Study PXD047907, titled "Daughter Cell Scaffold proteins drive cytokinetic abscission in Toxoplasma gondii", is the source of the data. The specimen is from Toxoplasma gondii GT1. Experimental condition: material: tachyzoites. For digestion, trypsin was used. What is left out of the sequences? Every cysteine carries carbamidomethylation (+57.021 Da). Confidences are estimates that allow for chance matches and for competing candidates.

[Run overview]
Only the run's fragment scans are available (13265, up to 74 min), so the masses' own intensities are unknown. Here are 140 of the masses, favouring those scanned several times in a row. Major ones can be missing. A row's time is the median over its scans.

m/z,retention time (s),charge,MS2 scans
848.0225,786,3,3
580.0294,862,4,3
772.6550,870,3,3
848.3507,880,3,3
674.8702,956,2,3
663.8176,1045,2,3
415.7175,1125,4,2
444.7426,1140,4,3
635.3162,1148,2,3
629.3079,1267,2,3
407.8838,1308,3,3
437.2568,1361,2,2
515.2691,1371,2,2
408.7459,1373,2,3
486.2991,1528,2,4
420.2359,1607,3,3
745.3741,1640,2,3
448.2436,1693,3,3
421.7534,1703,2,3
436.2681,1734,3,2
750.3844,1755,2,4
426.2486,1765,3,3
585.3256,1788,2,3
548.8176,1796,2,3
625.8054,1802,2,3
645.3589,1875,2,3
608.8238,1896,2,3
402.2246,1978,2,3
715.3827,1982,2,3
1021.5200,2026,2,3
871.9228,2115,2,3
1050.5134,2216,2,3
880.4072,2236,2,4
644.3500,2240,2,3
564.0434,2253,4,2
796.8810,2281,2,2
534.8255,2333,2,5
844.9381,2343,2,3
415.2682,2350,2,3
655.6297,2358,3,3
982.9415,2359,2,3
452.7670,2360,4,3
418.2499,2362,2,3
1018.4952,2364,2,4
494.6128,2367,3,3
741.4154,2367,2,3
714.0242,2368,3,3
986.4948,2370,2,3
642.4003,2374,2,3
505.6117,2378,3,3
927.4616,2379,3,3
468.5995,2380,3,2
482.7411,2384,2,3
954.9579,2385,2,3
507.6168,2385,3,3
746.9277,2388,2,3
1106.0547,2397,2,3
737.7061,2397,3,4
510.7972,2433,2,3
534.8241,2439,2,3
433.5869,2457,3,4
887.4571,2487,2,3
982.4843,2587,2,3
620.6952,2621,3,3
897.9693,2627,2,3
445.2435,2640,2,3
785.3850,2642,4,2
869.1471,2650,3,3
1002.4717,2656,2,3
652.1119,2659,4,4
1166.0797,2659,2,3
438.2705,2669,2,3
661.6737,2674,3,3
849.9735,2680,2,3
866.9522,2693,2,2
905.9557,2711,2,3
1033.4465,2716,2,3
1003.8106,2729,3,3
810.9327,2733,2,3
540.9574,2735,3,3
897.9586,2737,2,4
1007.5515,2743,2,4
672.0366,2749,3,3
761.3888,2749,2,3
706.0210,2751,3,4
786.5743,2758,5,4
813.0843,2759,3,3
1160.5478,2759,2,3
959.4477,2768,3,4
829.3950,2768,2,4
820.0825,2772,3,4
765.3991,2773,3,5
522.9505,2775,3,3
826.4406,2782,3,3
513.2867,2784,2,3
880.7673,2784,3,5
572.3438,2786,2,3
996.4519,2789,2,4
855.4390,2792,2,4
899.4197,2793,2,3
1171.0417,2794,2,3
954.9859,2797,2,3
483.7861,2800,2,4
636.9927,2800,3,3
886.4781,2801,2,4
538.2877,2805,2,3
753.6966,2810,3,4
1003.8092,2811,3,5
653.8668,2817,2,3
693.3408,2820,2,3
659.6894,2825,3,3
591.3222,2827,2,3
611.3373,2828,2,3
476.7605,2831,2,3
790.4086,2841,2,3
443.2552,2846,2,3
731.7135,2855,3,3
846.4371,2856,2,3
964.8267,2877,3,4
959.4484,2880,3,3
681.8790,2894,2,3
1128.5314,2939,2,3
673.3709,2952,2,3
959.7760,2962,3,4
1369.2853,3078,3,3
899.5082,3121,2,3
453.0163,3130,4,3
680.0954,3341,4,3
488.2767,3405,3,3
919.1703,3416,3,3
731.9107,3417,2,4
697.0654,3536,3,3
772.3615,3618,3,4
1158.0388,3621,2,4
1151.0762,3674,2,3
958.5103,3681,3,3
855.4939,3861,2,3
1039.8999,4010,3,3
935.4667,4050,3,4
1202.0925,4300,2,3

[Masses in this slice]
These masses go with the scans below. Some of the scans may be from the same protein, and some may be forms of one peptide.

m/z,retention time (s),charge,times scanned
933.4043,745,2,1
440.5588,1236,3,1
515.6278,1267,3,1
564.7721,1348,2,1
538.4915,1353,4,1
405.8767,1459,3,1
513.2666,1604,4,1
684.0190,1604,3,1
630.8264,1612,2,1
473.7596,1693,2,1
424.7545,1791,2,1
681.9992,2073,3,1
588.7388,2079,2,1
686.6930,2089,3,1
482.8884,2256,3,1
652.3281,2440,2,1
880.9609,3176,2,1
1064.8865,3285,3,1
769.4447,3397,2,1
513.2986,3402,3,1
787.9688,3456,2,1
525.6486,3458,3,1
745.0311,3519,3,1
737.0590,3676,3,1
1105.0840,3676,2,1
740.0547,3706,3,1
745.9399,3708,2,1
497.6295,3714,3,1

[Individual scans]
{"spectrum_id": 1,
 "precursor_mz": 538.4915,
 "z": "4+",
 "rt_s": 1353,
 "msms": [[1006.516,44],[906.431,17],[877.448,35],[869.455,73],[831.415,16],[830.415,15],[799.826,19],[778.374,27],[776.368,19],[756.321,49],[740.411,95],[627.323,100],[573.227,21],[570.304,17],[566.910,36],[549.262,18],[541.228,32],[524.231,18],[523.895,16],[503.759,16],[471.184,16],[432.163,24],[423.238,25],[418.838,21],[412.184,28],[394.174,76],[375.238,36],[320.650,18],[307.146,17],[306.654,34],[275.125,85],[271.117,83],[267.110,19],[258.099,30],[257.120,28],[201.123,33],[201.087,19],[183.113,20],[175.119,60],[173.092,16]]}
Match: HHHEVGCCQHELGFTFR (very high, 99%)
Protein: Lengsin (TGGT1_273490, S7WJT1)
Interpreted peaks: 175.119 = y1 | 267.110 = int(HE) | 271.117 = b4^2 | 275.125 = b2 | 320.650 = b5^2 | 394.174 = b3-H2O | 412.184 = b3 | 423.238 = y3 | 471.184 = b11^3 | 503.759 = y8^2 | 541.228 = b4 | 570.304 = y4 | 573.227 = b9^2 | 627.323 = y5 | 740.411 = y6 | 869.455 = y7 | 1006.516 = y8

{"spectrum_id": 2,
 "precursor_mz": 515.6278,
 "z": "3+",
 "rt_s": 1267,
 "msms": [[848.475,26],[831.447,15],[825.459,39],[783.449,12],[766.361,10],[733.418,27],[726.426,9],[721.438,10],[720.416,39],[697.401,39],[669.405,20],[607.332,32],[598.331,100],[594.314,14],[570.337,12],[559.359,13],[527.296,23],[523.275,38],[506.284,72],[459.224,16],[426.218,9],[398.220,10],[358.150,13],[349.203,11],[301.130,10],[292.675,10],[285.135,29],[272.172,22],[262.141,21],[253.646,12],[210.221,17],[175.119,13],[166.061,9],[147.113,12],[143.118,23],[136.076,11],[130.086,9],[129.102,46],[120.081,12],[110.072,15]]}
Match: RAEVAAVQLTPHPR (very high, 99%)
Protein: Lengsin (TGGT1_273490, S7WJT1)
Interpreted peaks: 110.072 = imm H | 175.119 = y1 | 253.646 = y4^2 | 272.172 = y2 | 349.203 = b7^2 | 506.284 = y4 | 527.296 = b5 | 570.337 = a6 | 598.331 = b6 | 607.332 = y5 | 669.405 = a7 | 697.401 = b7 | 720.416 = y6 | 825.459 = b8 | 831.447 = y7-NH3 | 848.475 = y7

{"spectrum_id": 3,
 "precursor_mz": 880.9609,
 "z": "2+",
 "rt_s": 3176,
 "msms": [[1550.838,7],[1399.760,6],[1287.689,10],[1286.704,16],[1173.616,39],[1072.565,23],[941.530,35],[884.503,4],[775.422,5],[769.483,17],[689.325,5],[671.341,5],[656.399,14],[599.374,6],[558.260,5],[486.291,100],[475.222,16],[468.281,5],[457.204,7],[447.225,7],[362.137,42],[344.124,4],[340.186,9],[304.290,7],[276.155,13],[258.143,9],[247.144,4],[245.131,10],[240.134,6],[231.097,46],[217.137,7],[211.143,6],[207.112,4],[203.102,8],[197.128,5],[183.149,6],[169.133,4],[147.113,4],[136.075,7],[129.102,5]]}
Match: TEMLLTMGDLGLPIEK (very high, 99%)
Protein: Lengsin (TGGT1_273490, S7WJT1)
Interpreted peaks: 129.102 = y1-H2O | 147.113 = y1 | 183.149 = int(LP-CO) | 203.102 = a2 | 211.143 = int(LP) | 217.137 = int(ML-CO) | 231.097 = b2 | 245.131 = int(ML) | 258.143 = y2-H2O | 276.155 = y2 | 340.186 = int(PIE) | 344.124 = b3-H2O | 362.137 = b3 | 447.225 = a4 | 468.281 = y4-H2O | 475.222 = b4 | 486.291 = y4 | 599.374 = y5 | 656.399 = y6 | 671.341 = b6-H2O | 769.483 = y7 | 884.503 = y8 | 941.530 = y9 | 1072.565 = y10 | 1173.616 = y11 | 1286.704 = y12

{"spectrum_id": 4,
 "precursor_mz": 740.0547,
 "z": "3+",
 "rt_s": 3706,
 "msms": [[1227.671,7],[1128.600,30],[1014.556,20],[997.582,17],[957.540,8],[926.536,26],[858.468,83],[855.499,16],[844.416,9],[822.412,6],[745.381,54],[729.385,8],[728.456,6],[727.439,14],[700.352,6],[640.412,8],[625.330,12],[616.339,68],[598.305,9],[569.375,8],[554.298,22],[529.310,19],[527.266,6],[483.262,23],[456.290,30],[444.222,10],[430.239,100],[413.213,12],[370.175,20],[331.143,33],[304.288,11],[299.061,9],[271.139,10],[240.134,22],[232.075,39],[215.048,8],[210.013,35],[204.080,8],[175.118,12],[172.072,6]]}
Match: ACVITALDFVNGVLESVPTGR (very high, 99%)
Protein: Uncharacterized protein (TGGT1_247300, S7V0Z5)
Interpreted peaks: 172.072 = int(NG) | 175.118 = y1 | 204.080 = a2 | 232.075 = b2 | 271.139 = int(VNG) | 331.143 = b3 | 413.213 = y4-NH3 | 430.239 = y4 | 444.222 = b4 | 527.266 = b5-H2O | 529.310 = y5 | 598.305 = b6-H2O | 616.339 = y6 | 745.381 = y7 | 844.416 = b8 | 858.468 = y8 | 957.540 = y9 | 1014.556 = y10 | 1128.600 = y11 | 1227.671 = y12

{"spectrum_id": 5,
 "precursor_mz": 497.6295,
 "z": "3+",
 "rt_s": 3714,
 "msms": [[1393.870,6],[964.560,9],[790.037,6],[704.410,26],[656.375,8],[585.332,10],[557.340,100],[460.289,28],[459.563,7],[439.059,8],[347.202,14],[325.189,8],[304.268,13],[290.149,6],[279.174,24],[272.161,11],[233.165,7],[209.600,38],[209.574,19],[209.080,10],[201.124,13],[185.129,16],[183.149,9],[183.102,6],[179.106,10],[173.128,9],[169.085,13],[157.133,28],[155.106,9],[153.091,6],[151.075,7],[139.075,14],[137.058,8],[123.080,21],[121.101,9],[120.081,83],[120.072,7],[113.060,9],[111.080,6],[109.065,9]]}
Match: ALSLAAFLFPLATR (very high, 99%)
Protein: tRNA nucleotidyltransferase/poly(A) polymerase family protein (TGGT1_315810, S7VUV9)
Interpreted peaks: 120.081 = imm F | 157.133 = a2 | 173.128 = int(LS-CO) | 185.129 = b2 | 201.124 = int(LS) | 272.161 = b3 | 279.174 = y5^2 | 290.149 = int(AAF) | 347.202 = y3 | 460.289 = y4 | 557.340 = y5 | 656.375 = b7-H2O | 704.410 = y6 | 964.560 = y8

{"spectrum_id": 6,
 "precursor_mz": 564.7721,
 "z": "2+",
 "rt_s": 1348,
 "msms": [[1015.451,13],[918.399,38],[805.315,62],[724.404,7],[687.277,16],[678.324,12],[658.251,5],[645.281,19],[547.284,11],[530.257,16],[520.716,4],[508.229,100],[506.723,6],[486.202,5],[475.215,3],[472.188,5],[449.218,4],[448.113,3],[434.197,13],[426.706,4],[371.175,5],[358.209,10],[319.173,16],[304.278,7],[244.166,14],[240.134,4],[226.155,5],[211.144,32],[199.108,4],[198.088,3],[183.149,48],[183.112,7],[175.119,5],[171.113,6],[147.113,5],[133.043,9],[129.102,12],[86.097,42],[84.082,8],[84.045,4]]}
Match: IPLCDGDNPK (very high, 99%)
Protein: Lengsin (TGGT1_273490, S7WJT1)
Interpreted peaks: 84.082 = imm K-NH3 | 86.097 = imm L/I | 129.102 = y1-H2O | 133.043 = imm C(cam) | 147.113 = y1 | 183.149 = a2 | 211.144 = b2 | 226.155 = y2-H2O | 244.166 = y2 | 358.209 = y3 | 371.175 = int(PLC) | 448.113 = int(CDGD) | 486.202 = int(PLCD) | 508.229 = y9^2 | 530.257 = y5 | 645.281 = y6 | 658.251 = int(PLCDGD) | 805.315 = y7 | 918.399 = y8 | 1015.451 = y9

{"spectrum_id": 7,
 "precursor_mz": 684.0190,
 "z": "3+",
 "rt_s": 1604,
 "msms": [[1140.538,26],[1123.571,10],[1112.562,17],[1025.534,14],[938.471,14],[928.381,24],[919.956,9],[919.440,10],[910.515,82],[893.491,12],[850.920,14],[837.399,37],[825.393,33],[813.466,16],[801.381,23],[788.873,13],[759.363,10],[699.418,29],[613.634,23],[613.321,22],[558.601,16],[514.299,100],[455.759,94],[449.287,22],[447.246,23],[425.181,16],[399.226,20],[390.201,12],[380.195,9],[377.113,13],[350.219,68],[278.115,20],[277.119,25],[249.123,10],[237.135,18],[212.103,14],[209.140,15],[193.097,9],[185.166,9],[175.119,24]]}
Match: VLHVTCDISDPNGKPLER (very high, 99%)
Protein: Lengsin (TGGT1_273490, S7WJT1)
Interpreted peaks: 175.119 = y1 | 185.166 = a2 | 209.140 = int(HV-CO) | 212.103 = int(PN) | 237.135 = int(HV) | 350.219 = b3 | 377.113 = int(TCD) | 447.246 = y8-NH3^2 | 449.287 = b4 | 455.759 = y8^2 | 514.299 = y4 | 613.321 = y11^2 | 699.418 = y6 | 801.381 = y14^2 | 813.466 = y7 | 825.393 = b7 | 850.920 = y15^2 | 893.491 = y8-NH3 | 910.515 = y8 | 919.440 = y16^2 | 938.471 = b8 | 1025.534 = y9 | 1112.562 = y10 | 1140.538 = b10

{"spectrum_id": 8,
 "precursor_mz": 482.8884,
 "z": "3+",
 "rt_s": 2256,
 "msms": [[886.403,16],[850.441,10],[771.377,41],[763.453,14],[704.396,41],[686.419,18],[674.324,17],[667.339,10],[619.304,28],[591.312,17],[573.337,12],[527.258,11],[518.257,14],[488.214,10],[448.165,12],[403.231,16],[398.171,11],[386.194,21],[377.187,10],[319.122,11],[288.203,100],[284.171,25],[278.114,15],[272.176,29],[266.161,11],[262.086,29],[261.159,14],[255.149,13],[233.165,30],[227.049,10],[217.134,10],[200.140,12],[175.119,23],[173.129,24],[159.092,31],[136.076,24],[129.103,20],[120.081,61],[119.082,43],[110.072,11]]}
Match: TCWIDPFQDHK (very high, 99%)
Protein: Lengsin (TGGT1_273490, S7WJT1)
Interpreted peaks: 110.072 = imm H | 120.081 = imm F | 129.103 = y1-H2O | 159.092 = imm W | 262.086 = b2 | 266.161 = y2-H2O | 284.171 = y2 | 377.187 = y6-H2O^2 | 386.194 = y6^2 | 448.165 = b3 | 488.214 = int(DPFQ) | 527.258 = y4 | 674.324 = y5 | 771.377 = y6 | 886.403 = y7
Likely co-fragmented peptide: GKEDHIAVLVGSVTDDIR/4 at m/z 481.76, with 175.119 = y1 | 288.203 = y2 | 403.231 = y3 | 518.257 = y4 | 619.304 = y5 | 850.441 = b8

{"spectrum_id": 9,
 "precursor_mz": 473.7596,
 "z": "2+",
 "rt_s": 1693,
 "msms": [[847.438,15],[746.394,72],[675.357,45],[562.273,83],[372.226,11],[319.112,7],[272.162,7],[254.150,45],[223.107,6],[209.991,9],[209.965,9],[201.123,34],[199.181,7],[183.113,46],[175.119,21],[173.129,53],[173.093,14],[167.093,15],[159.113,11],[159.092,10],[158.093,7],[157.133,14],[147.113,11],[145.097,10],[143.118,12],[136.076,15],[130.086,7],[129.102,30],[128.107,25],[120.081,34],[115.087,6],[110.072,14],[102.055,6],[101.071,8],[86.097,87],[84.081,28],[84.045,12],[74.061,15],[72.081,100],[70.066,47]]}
Match: VTALSGGWR (very high, 99%)
Protein: ATP-binding cassette sub-family F member 1 (TGGT1_318710, A0A125YVQ3)
Interpreted peaks: 72.081 = imm V | 74.061 = imm T | 86.097 = imm L/I | 145.097 = int(TA-CO) | 158.093 = y1-NH3 | 159.092 = imm W | 173.093 = int(TA) | 173.129 = a2 | 175.119 = y1 | 183.113 = b2-H2O | 201.123 = b2 | 254.150 = b3-H2O | 272.162 = b3 | 562.273 = y5 | 675.357 = y6 | 746.394 = y7 | 847.438 = y8

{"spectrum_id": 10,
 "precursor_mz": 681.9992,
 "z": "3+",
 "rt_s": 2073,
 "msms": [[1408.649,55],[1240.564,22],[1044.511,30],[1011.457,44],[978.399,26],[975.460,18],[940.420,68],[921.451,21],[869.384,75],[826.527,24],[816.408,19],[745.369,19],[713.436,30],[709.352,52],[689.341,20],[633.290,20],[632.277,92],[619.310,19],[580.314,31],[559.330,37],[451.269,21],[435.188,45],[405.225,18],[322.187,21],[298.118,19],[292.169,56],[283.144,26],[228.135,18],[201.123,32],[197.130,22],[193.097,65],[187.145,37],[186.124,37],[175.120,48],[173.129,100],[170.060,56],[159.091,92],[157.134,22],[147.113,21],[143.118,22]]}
Match: WQLAHPAGTAAACEEYLR (very high, 99%)
Protein: tRNA nucleotidyltransferase/poly(A) polymerase family protein (TGGT1_315810, S7VUV9)
Interpreted peaks: 159.091 = imm W | 175.120 = y1 | 298.118 = b2-NH3 | 322.187 = int(LAH) | 451.269 = y3 | 580.314 = y4 | 709.352 = y5 | 869.384 = y6 | 940.420 = y7 | 1011.457 = y8 | 1240.564 = y11 | 1408.649 = y13

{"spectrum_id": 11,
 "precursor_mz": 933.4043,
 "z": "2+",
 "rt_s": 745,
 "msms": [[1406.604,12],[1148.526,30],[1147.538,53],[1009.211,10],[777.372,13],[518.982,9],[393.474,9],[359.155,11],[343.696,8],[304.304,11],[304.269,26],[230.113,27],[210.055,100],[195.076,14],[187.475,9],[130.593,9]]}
Match: TQETSGDPGSETGNSPSSK (high, 90%)
Protein: tRNA nucleotidyltransferase/poly(A) polymerase family protein (TGGT1_315810, S7VUV9)
Interpreted peaks: 230.113 = b2 | 359.155 = b3 | 777.372 = y8 | 1406.604 = y15

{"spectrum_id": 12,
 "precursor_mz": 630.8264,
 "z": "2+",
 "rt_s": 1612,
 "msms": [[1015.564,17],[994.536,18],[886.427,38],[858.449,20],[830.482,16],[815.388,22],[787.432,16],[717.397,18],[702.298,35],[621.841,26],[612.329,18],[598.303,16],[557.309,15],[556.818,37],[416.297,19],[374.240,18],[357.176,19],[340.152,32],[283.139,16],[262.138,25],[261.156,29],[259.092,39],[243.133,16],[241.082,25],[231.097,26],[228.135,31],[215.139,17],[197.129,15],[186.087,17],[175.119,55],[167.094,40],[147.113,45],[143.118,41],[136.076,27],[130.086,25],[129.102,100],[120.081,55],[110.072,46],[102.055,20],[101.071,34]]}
Match: RSDDIDIAIDK (high, 95%)
Protein: tRNA nucleotidyltransferase/poly(A) polymerase family protein (TGGT1_315810, S7VUV9)
Interpreted peaks: 129.102 = y1-H2O | 130.086 = y1-NH3 | 147.113 = y1 | 262.138 = y2 | 702.298 = b6 | 815.388 = b7 | 886.427 = b8

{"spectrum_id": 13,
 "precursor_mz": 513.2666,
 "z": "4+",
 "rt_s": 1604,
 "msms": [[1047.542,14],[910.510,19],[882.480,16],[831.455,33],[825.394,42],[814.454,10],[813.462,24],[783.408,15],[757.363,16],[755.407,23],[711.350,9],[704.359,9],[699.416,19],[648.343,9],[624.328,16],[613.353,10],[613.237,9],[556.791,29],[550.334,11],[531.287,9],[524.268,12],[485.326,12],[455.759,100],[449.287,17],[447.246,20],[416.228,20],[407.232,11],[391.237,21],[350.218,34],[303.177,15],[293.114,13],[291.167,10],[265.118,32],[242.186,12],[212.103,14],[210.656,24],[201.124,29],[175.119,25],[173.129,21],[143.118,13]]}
The same neutral mass as scan 7, at another charge and at about the same time. Shared peaks include that scan's b3, b4, b7, y1, y6, y7, y8 and y8^2.
Match: VLHVTCDISDPNGKPLER (very high, 99%)
Protein: Lengsin (TGGT1_273490, S7WJT1)
Interpreted peaks: 173.129 = int(VT-CO) | 175.119 = y1 | 201.124 = int(VT) | 212.103 = int(PN) | 350.218 = b3 | 407.232 = y7^2 | 447.246 = y8-NH3^2 | 449.287 = b4 | 455.759 = y8^2 | 550.334 = b5 | 556.791 = y10^2 | 699.416 = y6 | 813.462 = y7 | 825.394 = b7 | 910.510 = y8

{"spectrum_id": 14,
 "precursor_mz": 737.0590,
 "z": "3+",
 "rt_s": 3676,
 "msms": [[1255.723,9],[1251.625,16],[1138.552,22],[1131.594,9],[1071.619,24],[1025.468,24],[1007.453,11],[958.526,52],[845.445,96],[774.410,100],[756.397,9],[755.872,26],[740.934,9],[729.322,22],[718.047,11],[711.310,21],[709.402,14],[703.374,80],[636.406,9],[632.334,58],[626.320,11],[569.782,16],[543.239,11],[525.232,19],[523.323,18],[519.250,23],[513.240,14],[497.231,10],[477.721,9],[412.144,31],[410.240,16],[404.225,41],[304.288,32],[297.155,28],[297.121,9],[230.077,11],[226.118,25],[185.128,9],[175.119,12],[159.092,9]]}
Match: EAGGDIWPQALLLAAAIDQTR (very high, 99%)
Protein: tRNA nucleotidyltransferase/poly(A) polymerase family protein (TGGT1_315810, S7VUV9)
Interpreted peaks: 159.092 = imm W | 175.119 = y1 | 185.128 = int(AL) | 226.118 = int(PQ) | 230.077 = int(GGD) | 297.121 = b4-H2O | 297.155 = int(PQA) | 404.225 = y3 | 410.240 = int(PQAL) | 412.144 = b5-H2O | 519.250 = y4 | 523.323 = int(PQALL) | 525.232 = b6-H2O | 543.239 = b6 | 632.334 = y5 | 636.406 = int(PQALLL) | 703.374 = y6 | 711.310 = b7-H2O | 729.322 = b7 | 740.934 = y14^2 | 756.397 = y7-H2O | 774.410 = y7 | 845.445 = y8 | 958.526 = y9 | 1007.453 = b10-H2O | 1025.468 = b10 | 1071.619 = y10 | 1138.552 = b11 | 1251.625 = b12 | 1255.723 = y12

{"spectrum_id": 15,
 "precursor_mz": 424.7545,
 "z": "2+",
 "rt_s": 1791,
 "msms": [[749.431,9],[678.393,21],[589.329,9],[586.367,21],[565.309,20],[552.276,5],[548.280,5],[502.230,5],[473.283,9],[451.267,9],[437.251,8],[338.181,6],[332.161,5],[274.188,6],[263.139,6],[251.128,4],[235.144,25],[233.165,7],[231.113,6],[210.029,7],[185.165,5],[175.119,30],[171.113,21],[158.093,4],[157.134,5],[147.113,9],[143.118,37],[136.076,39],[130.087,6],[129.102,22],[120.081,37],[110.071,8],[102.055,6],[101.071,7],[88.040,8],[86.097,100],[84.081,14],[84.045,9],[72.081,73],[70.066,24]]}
Match: VALNLYR (very high, 99%)
Protein: Hikeshi-like N-terminal domain-containing protein (TGGT1_236030, S7VZL8)
Interpreted peaks: 72.081 = imm V | 86.097 = imm L/I | 136.076 = imm Y | 143.118 = a2 | 158.093 = y1-NH3 | 171.113 = b2 | 175.119 = y1 | 338.181 = y2 | 451.267 = y3 | 548.280 = y4-NH3 | 565.309 = y4 | 678.393 = y5 | 749.431 = y6

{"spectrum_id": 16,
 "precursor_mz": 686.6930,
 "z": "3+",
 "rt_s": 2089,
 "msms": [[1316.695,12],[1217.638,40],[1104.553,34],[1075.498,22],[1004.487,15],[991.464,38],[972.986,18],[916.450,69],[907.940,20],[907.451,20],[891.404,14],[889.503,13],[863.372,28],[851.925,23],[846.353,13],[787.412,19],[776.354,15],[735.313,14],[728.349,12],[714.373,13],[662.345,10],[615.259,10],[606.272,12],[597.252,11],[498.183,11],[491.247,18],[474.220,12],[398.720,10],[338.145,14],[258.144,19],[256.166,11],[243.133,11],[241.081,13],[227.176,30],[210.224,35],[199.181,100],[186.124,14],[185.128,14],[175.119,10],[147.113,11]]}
Match: LLEEEQVLLKQEDQSEK (very high, 99%)
Protein: ATP-binding cassette sub-family F member 1 (TGGT1_318710, A0A125YVQ3)
Interpreted peaks: 147.113 = y1 | 199.181 = a2 | 227.176 = b2 | 243.133 = int(LE) | 258.144 = y2-H2O | 474.220 = y4-NH3 | 491.247 = y4 | 606.272 = y5 | 714.373 = y12-NH3^2 | 735.313 = y6 | 787.412 = y13^2 | 846.353 = y7-NH3 | 851.925 = y14^2 | 863.372 = y7 | 907.451 = y15-H2O^2 | 907.940 = y15-NH3^2 | 916.450 = y15^2 | 972.986 = y16^2 | 991.464 = y8 | 1104.553 = y9 | 1217.638 = y10 | 1316.695 = y11

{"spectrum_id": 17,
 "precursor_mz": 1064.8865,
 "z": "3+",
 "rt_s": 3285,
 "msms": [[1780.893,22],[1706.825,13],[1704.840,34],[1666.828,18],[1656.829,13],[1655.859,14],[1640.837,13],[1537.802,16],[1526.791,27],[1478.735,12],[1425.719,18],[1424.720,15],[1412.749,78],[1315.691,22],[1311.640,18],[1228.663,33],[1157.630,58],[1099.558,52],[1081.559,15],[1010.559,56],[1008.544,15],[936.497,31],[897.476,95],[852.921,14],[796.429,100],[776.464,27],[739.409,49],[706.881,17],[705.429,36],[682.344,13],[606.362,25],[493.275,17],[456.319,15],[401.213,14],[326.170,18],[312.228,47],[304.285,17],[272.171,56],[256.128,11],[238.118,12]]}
Match: LLHELVACYPDLLENPSAFLTGPQLEPR (very high, 99%)
Protein: Uncharacterized protein (TGGT1_247300, S7V0Z5)
Interpreted peaks: 238.118 = int(PSA-H2O) | 256.128 = int(PSA) | 272.171 = y2 | 326.170 = int(PDL) | 401.213 = y3 | 493.275 = b4 | 606.362 = b5 | 705.429 = b6 | 706.881 = y13^2 | 739.409 = y6 | 776.464 = b7 | 796.429 = y7 | 897.476 = y8 | 936.497 = b8 | 1010.559 = y9 | 1099.558 = b9 | 1157.630 = y10 | 1228.663 = y11 | 1311.640 = b11 | 1315.691 = y12 | 1412.749 = y13 | 1424.720 = b12 | 1425.719 = b12 13C | 1526.791 = y14 | 1537.802 = b13 | 1780.893 = b15

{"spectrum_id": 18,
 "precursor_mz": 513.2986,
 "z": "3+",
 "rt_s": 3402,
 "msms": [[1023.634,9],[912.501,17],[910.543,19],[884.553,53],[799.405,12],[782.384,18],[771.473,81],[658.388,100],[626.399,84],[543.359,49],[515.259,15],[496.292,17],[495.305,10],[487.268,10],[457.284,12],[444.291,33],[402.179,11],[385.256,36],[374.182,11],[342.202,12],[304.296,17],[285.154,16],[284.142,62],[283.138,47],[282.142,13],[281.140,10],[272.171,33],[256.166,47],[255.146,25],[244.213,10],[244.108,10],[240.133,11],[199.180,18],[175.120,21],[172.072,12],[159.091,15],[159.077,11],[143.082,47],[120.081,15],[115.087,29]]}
Match: TGGWLLGNLLQLPR (very high, 99%)
Protein: Uncharacterized protein (TGGT1_247300, S7V0Z5)
Interpreted peaks: 159.077 = b2 | 159.091 = imm W | 175.120 = y1 | 255.146 = y2-NH3 | 272.171 = y2 | 285.154 = int(LGN) | 374.182 = a4 | 385.256 = y3 | 402.179 = b4 | 487.268 = a5 | 495.305 = y4-H2O | 496.292 = y4-NH3 | 515.259 = b5 | 626.399 = y5 | 782.384 = b8-NH3 | 799.405 = b8 | 910.543 = y8 | 912.501 = b9 | 1023.634 = y9

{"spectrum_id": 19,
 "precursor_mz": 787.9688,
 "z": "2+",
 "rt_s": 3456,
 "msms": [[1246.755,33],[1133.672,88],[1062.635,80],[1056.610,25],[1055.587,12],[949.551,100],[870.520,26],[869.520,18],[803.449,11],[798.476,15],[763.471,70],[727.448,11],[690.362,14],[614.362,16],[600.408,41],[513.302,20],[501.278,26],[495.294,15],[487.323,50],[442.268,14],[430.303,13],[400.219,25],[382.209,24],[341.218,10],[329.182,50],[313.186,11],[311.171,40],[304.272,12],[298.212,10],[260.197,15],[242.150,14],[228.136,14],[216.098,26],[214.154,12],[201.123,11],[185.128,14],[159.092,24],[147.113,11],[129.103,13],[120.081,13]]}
Match: LSQLALWYIGGLLK (very high, 99%)
Protein: Lengsin (TGGT1_273490, S7WJT1)
Interpreted peaks: 129.103 = y1-H2O | 147.113 = y1 | 159.092 = imm W | 185.128 = int(LA) | 201.123 = b2 | 214.154 = int(QL-CO) | 216.098 = int(SQ) | 228.136 = int(IGG) | 242.150 = int(QL) | 260.197 = y2 | 298.212 = int(LAL) | 311.171 = b3-H2O | 313.186 = int(QLA) | 329.182 = b3 | 341.218 = int(IGGL) | 400.219 = int(SQLA) | 430.303 = y4 | 442.268 = b4 | 487.323 = y5 | 495.294 = b5-H2O | 513.302 = b5 | 600.408 = y6 | 763.471 = y7 | 949.551 = y8 | 1062.635 = y9 | 1133.672 = y10 | 1246.755 = y11
Likely co-fragmented peptide: MLSWWAALLPQTR/2 at m/z 786.92, with 501.278 = y4 | 614.362 = y5 | 727.448 = y6 | 869.520 = y8

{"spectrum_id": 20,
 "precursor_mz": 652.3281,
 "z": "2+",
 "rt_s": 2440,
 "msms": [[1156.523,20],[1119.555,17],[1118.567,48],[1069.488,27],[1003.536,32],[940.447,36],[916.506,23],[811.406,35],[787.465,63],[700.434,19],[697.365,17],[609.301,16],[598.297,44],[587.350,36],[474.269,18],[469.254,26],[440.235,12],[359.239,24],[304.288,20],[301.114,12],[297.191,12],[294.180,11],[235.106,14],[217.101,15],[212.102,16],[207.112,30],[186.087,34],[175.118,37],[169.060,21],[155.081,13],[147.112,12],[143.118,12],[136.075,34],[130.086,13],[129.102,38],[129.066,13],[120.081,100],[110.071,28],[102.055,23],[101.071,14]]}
Match: GQDSESIIDALR (very high, 99%)
Protein: ATP-binding cassette sub-family F member 1 (TGGT1_318710, A0A125YVQ3)
Interpreted peaks: 101.071 = imm Q | 102.055 = imm E | 169.060 = b2-NH3 | 175.118 = y1 | 186.087 = b2 | 301.114 = b3 | 359.239 = y3 | 474.269 = y4 | 587.350 = y5 | 700.434 = y6 | 787.465 = y7 | 916.506 = y8 | 1003.536 = y9 | 1118.567 = y10
Likely co-fragmented peptide: FSEENVEFFR/2 at m/z 652.30, with 235.106 = b2 | 469.254 = y3 | 598.297 = y4 | 697.365 = y5 | 811.406 = y6 | 940.447 = y7 | 1069.488 = y8 | 1156.523 = y9

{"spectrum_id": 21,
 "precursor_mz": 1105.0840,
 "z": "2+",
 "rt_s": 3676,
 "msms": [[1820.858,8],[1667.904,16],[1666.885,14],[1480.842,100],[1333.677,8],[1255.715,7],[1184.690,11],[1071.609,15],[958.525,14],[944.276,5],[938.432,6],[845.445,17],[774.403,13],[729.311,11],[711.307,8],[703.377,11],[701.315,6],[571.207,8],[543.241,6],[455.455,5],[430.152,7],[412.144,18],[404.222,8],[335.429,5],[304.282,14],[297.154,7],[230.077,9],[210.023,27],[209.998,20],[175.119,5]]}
The same neutral mass as scan 14, at another charge and at about the same time. Recurring here: that scan's y1, y3, y6, y7, y8, y9, y10 and y12.
Match: EAGGDIWPQALLLAAAIDQTR (very high, 99%)
Protein: tRNA nucleotidyltransferase/poly(A) polymerase family protein (TGGT1_315810, S7VUV9)
Interpreted peaks: 175.119 = y1 | 230.077 = int(GGD) | 297.154 = int(PQA) | 404.222 = y3 | 412.144 = b5-H2O | 430.152 = b5 | 543.241 = b6 | 701.315 = a7 | 703.377 = y6 | 711.307 = b7-H2O | 729.311 = b7 | 774.403 = y7 | 845.445 = y8 | 958.525 = y9 | 1071.609 = y10 | 1184.690 = y11 | 1255.715 = y12 | 1480.842 = y14 | 1666.885 = y15

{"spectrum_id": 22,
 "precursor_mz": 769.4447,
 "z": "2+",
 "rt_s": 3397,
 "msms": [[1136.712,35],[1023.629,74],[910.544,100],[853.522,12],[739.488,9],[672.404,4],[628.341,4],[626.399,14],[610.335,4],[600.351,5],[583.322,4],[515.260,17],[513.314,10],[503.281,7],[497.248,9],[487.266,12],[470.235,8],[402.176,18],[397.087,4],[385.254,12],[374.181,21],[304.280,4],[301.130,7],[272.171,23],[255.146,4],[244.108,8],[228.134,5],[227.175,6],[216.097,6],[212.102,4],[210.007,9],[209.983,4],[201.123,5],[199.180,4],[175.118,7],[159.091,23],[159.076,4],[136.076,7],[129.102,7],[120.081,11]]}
The same neutral mass as scan 18, at another charge and at about the same time. Shared peaks include scan 18's b4, b5, y1, y2, y3, y5, y8 and y9.
Match: TGGWLLGNLLQLPR (very high, 99%)
Protein: Uncharacterized protein (TGGT1_247300, S7V0Z5)
Interpreted peaks: 159.076 = b2 | 159.091 = imm W | 175.118 = y1 | 199.180 = int(LL-CO) | 216.097 = b3 | 227.175 = int(LL) | 228.134 = int(NL) | 244.108 = int(GW) | 255.146 = y2-NH3 | 272.171 = y2 | 301.130 = int(GGW) | 374.181 = a4 | 385.254 = y3 | 402.176 = b4 | 487.266 = a5 | 497.248 = b5-H2O | 513.314 = y4 | 515.260 = b5 | 600.351 = a6 | 610.335 = b6-H2O | 626.399 = y5 | 628.341 = b6 | 853.522 = y7 | 910.544 = y8 | 1023.629 = y9 | 1136.712 = y10

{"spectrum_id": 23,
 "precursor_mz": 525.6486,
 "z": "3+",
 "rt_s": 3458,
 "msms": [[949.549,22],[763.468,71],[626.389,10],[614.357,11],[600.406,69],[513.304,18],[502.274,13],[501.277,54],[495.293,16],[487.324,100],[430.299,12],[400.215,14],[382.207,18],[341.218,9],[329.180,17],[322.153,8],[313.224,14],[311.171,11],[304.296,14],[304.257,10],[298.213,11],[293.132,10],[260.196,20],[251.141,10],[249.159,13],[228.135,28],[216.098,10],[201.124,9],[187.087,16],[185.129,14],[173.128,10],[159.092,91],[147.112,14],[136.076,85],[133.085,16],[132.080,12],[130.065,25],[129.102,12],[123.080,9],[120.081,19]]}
Same neutral mass as scan 19, at another charge and at about the same time. The peaks in common include scan 19's b5, y1, y2, y4, y5, y6, y7 and y8.
Match: LSQLALWYIGGLLK (very high, 99%)
Protein: Lengsin (TGGT1_273490, S7WJT1)
Interpreted peaks: 129.102 = y1-H2O | 136.076 = imm Y | 147.112 = y1 | 159.092 = imm W | 173.128 = a2 | 185.129 = int(LA) | 201.124 = b2 | 216.098 = int(SQ) | 228.135 = int(IGG) | 260.196 = y2 | 298.213 = int(LAL) | 311.171 = b3-H2O | 329.180 = b3 | 341.218 = int(IGGL) | 400.215 = int(SQLA) | 430.299 = y4 | 487.324 = y5 | 495.293 = b5-H2O | 513.304 = b5 | 600.406 = y6 | 626.389 = b6 | 763.468 = y7 | 949.549 = y8

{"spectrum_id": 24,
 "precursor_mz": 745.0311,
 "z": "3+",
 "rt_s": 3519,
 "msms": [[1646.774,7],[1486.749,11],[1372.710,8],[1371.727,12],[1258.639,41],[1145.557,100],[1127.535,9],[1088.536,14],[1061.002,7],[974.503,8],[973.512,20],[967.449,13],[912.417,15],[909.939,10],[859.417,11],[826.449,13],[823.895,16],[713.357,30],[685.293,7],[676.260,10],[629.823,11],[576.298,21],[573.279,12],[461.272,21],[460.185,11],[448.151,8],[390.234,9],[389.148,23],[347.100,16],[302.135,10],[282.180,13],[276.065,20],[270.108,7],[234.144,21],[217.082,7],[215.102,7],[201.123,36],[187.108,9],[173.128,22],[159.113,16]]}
Match: LSVDTACDLIGDFLHDAGVSK (very high, 99%)
Protein: ATP-binding cassette sub-family F member 1 (TGGT1_318710, A0A125YVQ3)
Interpreted peaks: 173.128 = a2 | 187.108 = y4-NH3^2 | 201.123 = b2 | 215.102 = int(VD) | 217.082 = int(DT) | 234.144 = y2 | 276.065 = int(CD) | 282.180 = b3-H2O | 302.135 = int(SVD) | 347.100 = int(ACD) | 389.148 = int(CDL) | 390.234 = y4 | 448.151 = int(DTAC) | 460.185 = int(ACDL) | 461.272 = y5 | 573.279 = y11^2 | 576.298 = y6 | 629.823 = y12^2 | 713.357 = y7 | 823.895 = y15^2 | 826.449 = y8 | 859.417 = y16^2 | 909.939 = y17^2 | 967.449 = y18^2 | 973.512 = y9 | 1088.536 = b10 | 1127.535 = b11-H2O | 1145.557 = b11 | 1258.639 = y12 | 1371.727 = y13 | 1486.749 = y14 | 1646.774 = y15

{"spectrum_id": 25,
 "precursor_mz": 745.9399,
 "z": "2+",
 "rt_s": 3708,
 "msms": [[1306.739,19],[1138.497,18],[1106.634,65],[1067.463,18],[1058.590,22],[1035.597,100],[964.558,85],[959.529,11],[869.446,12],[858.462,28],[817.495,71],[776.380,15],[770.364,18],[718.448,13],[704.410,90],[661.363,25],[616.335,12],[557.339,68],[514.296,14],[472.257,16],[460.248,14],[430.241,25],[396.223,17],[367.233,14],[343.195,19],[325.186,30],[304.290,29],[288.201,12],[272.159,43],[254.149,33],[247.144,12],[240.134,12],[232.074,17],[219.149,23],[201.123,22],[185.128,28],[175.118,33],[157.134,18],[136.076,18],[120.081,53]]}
The same neutral mass as scan 5, at another charge and at about the same time. Shared peaks include scan 5's b2, b3, y5, y6 and y8.
Match: ALSLAAFLFPLATR (very high, 99%)
Protein: tRNA nucleotidyltransferase/poly(A) polymerase family protein (TGGT1_315810, S7VUV9)
Interpreted peaks: 120.081 = imm F | 157.134 = a2 | 175.118 = y1 | 185.128 = b2 | 201.123 = int(LS) | 254.149 = b3-H2O | 272.159 = b3 | 343.195 = int(SLAA) | 367.233 = b4-H2O | 557.339 = y5 | 704.410 = y6 | 817.495 = y7 | 964.558 = y8 | 1035.597 = y9 | 1106.634 = y10 | 1306.739 = y12

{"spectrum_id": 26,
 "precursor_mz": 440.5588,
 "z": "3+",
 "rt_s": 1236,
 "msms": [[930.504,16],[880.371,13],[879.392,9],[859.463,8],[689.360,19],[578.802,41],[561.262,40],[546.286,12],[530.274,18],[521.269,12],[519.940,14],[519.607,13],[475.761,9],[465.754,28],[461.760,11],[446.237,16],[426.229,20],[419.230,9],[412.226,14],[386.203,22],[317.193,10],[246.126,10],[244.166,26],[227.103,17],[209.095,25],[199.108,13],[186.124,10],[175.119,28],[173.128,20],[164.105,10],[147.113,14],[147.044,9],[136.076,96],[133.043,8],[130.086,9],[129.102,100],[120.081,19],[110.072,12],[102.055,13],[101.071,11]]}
Match: YPEAGLKDEAAR (very high, 99%)
Protein: ATP-binding cassette sub-family F member 1 (TGGT1_318710, A0A125YVQ3)
Interpreted peaks: 102.055 = imm E | 136.076 = imm Y | 175.119 = y1 | 199.108 = int(PE-CO) | 227.103 = int(PE) | 317.193 = y3 | 386.203 = y11^3 | 446.237 = y4 | 465.754 = y9^2 | 521.269 = y10-H2O^2 | 530.274 = y10^2 | 561.262 = y5 | 578.802 = y11^2 | 689.360 = y6 | 859.463 = y8 | 930.504 = y9

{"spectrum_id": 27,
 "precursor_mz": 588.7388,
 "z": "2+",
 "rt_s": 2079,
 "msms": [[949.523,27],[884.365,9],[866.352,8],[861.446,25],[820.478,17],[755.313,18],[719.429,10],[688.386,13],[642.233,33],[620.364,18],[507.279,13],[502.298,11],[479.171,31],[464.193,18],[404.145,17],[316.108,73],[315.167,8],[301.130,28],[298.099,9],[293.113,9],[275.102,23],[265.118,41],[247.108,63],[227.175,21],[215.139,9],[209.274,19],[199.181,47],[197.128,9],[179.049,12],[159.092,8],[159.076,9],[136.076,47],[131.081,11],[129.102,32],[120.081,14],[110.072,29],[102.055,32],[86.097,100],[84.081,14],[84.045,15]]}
Match: EYELYYHC (very high, 99%)
Protein: Lengsin (TGGT1_273490, S7WJT1)
Interpreted peaks: 84.045 = imm E-H2O | 86.097 = imm L/I | 102.055 = a1 | 110.072 = imm H | 136.076 = imm Y | 179.049 = y1 | 265.118 = a2 | 275.102 = b2-H2O | 293.113 = b2 | 298.099 = y2-H2O | 301.130 = int(YH) | 316.108 = y2 | 404.145 = b3-H2O | 464.193 = int(YYH) | 479.171 = y3 | 642.233 = y4 | 755.313 = y5 | 866.352 = y6-H2O | 884.365 = y6

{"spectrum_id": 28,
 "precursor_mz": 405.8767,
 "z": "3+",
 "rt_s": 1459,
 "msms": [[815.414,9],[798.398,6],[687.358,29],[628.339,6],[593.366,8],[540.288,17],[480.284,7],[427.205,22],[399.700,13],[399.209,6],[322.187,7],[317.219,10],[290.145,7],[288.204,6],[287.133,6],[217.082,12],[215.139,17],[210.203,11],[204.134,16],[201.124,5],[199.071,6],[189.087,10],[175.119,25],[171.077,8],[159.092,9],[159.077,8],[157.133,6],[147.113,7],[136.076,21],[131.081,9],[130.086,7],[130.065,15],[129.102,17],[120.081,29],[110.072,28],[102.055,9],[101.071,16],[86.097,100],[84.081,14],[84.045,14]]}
Match: IESAQFLHDR (very high, 99%)
Protein: Uncharacterized protein (TGGT1_247300, S7V0Z5)
Interpreted peaks: 84.045 = imm E-H2O | 86.097 = imm L/I | 101.071 = imm Q | 102.055 = imm E | 110.072 = imm H | 120.081 = imm F | 131.081 = int(SA-CO) | 159.077 = int(SA) | 175.119 = y1 | 189.087 = int(ES-CO) | 199.071 = int(ES-H2O) | 215.139 = a2 | 217.082 = int(ES) | 287.133 = int(SAQ) | 290.145 = y2 | 399.209 = y6-H2O^2 | 399.700 = y6-NH3^2 | 427.205 = y3 | 540.288 = y4 | 687.358 = y5 | 815.414 = y6

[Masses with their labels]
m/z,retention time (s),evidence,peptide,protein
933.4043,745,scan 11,TQETSGDPGSETGNSPSSK,tRNA nucleotidyltransferase/poly(A) polymerase family protein (S7VUV9)
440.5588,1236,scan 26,YPEAGLKDEAAR,ATP-binding cassette sub-family F member 1 (A0A125YVQ3)
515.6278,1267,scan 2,RAEVAAVQLTPHPR,Lengsin (S7WJT1)
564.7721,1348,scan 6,IPLCDGDNPK,Lengsin (S7WJT1)
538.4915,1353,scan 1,HHHEVGCCQHELGFTFR,Lengsin (S7WJT1)
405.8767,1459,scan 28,IESAQFLHDR,Uncharacterized protein (S7V0Z5)
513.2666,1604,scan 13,VLHVTCDISDPNGKPLER,Lengsin (S7WJT1)
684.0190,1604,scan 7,VLHVTCDISDPNGKPLER,Lengsin (S7WJT1)
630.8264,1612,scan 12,RSDDIDIAIDK,tRNA nucleotidyltransferase/poly(A) polymerase family protein (S7VUV9)
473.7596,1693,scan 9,VTALSGGWR,ATP-binding cassette sub-family F member 1 (A0A125YVQ3)
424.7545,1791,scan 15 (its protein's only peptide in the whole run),VALNLYR,Hikeshi-like N-terminal domain-containing protein (S7VZL8) (rests on one peptide)
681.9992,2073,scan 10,WQLAHPAGTAAACEEYLR,tRNA nucleotidyltransferase/poly(A) polymerase family protein (S7VUV9)
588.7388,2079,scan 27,EYELYYHC,Lengsin (S7WJT1)
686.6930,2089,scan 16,LLEEEQVLLKQEDQSEK,ATP-binding cassette sub-family F member 1 (A0A125YVQ3)
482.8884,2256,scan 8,TCWIDPFQDHK,Lengsin (S7WJT1)
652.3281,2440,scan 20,GQDSESIIDALR,ATP-binding cassette sub-family F member 1 (A0A125YVQ3)
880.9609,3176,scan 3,TEMLLTMGDLGLPIEK,Lengsin (S7WJT1)
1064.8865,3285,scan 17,LLHELVACYPDLLENPSAFLTGPQLEPR,Uncharacterized protein (S7V0Z5)
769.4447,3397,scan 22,TGGWLLGNLLQLPR,Uncharacterized protein (S7V0Z5)
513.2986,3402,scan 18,TGGWLLGNLLQLPR,Uncharacterized protein (S7V0Z5)
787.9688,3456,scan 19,LSQLALWYIGGLLK,Lengsin (S7WJT1)
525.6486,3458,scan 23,LSQLALWYIGGLLK,Lengsin (S7WJT1)
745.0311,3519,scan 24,LSVDTACDLIGDFLHDAGVSK,ATP-binding cassette sub-family F member 1 (A0A125YVQ3)
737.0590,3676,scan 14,EAGGDIWPQALLLAAAIDQTR,tRNA nucleotidyltransferase/poly(A) polymerase family protein (S7VUV9)
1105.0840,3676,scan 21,EAGGDIWPQALLLAAAIDQTR,tRNA nucleotidyltransferase/poly(A) polymerase family protein (S7VUV9)
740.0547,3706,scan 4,ACVITALDFVNGVLESVPTGR,Uncharacterized protein (S7V0Z5)
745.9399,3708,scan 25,ALSLAAFLFPLATR,tRNA nucleotidyltransferase/poly(A) polymerase family protein (S7VUV9)
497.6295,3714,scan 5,ALSLAAFLFPLATR,tRNA nucleotidyltransferase/poly(A) polymerase family protein (S7VUV9)

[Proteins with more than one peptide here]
- Scans 1, 2, 3, 6, 7, 8, 13, 19, 23 and 27: 8 peptides of Lengsin (TGGT1_273490, S7WJT1). These scans cover residues 81-109, 204-236, 302-315, 357-366 and 458-479 of its 479 residues.
- Scans 4, 17, 18, 22 and 28: 4 peptides of Uncharacterized protein (TGGT1_247300, S7V0Z5). These scans cover residues 212-239, 428-441, 813-833 and 845-854 of its 903 residues.
- Scans 5, 10, 11, 12, 14, 21 and 25: 5 peptides of tRNA nucleotidyltransferase/poly(A) polymerase family protein (TGGT1_315810, S7VUV9). These scans cover residues 446-456, 650-668, 889-902, 985-1005 and 1099-1116 of its 1123 residues.
- Scans 9, 16, 20, 24 and 26: 5 peptides of ATP-binding cassette sub-family F member 1 (TGGT1_318710, A0A125YVQ3). These scans cover residues 2-13, 40-60, 309-325, 367-375 and 676-687 of its 811 residues.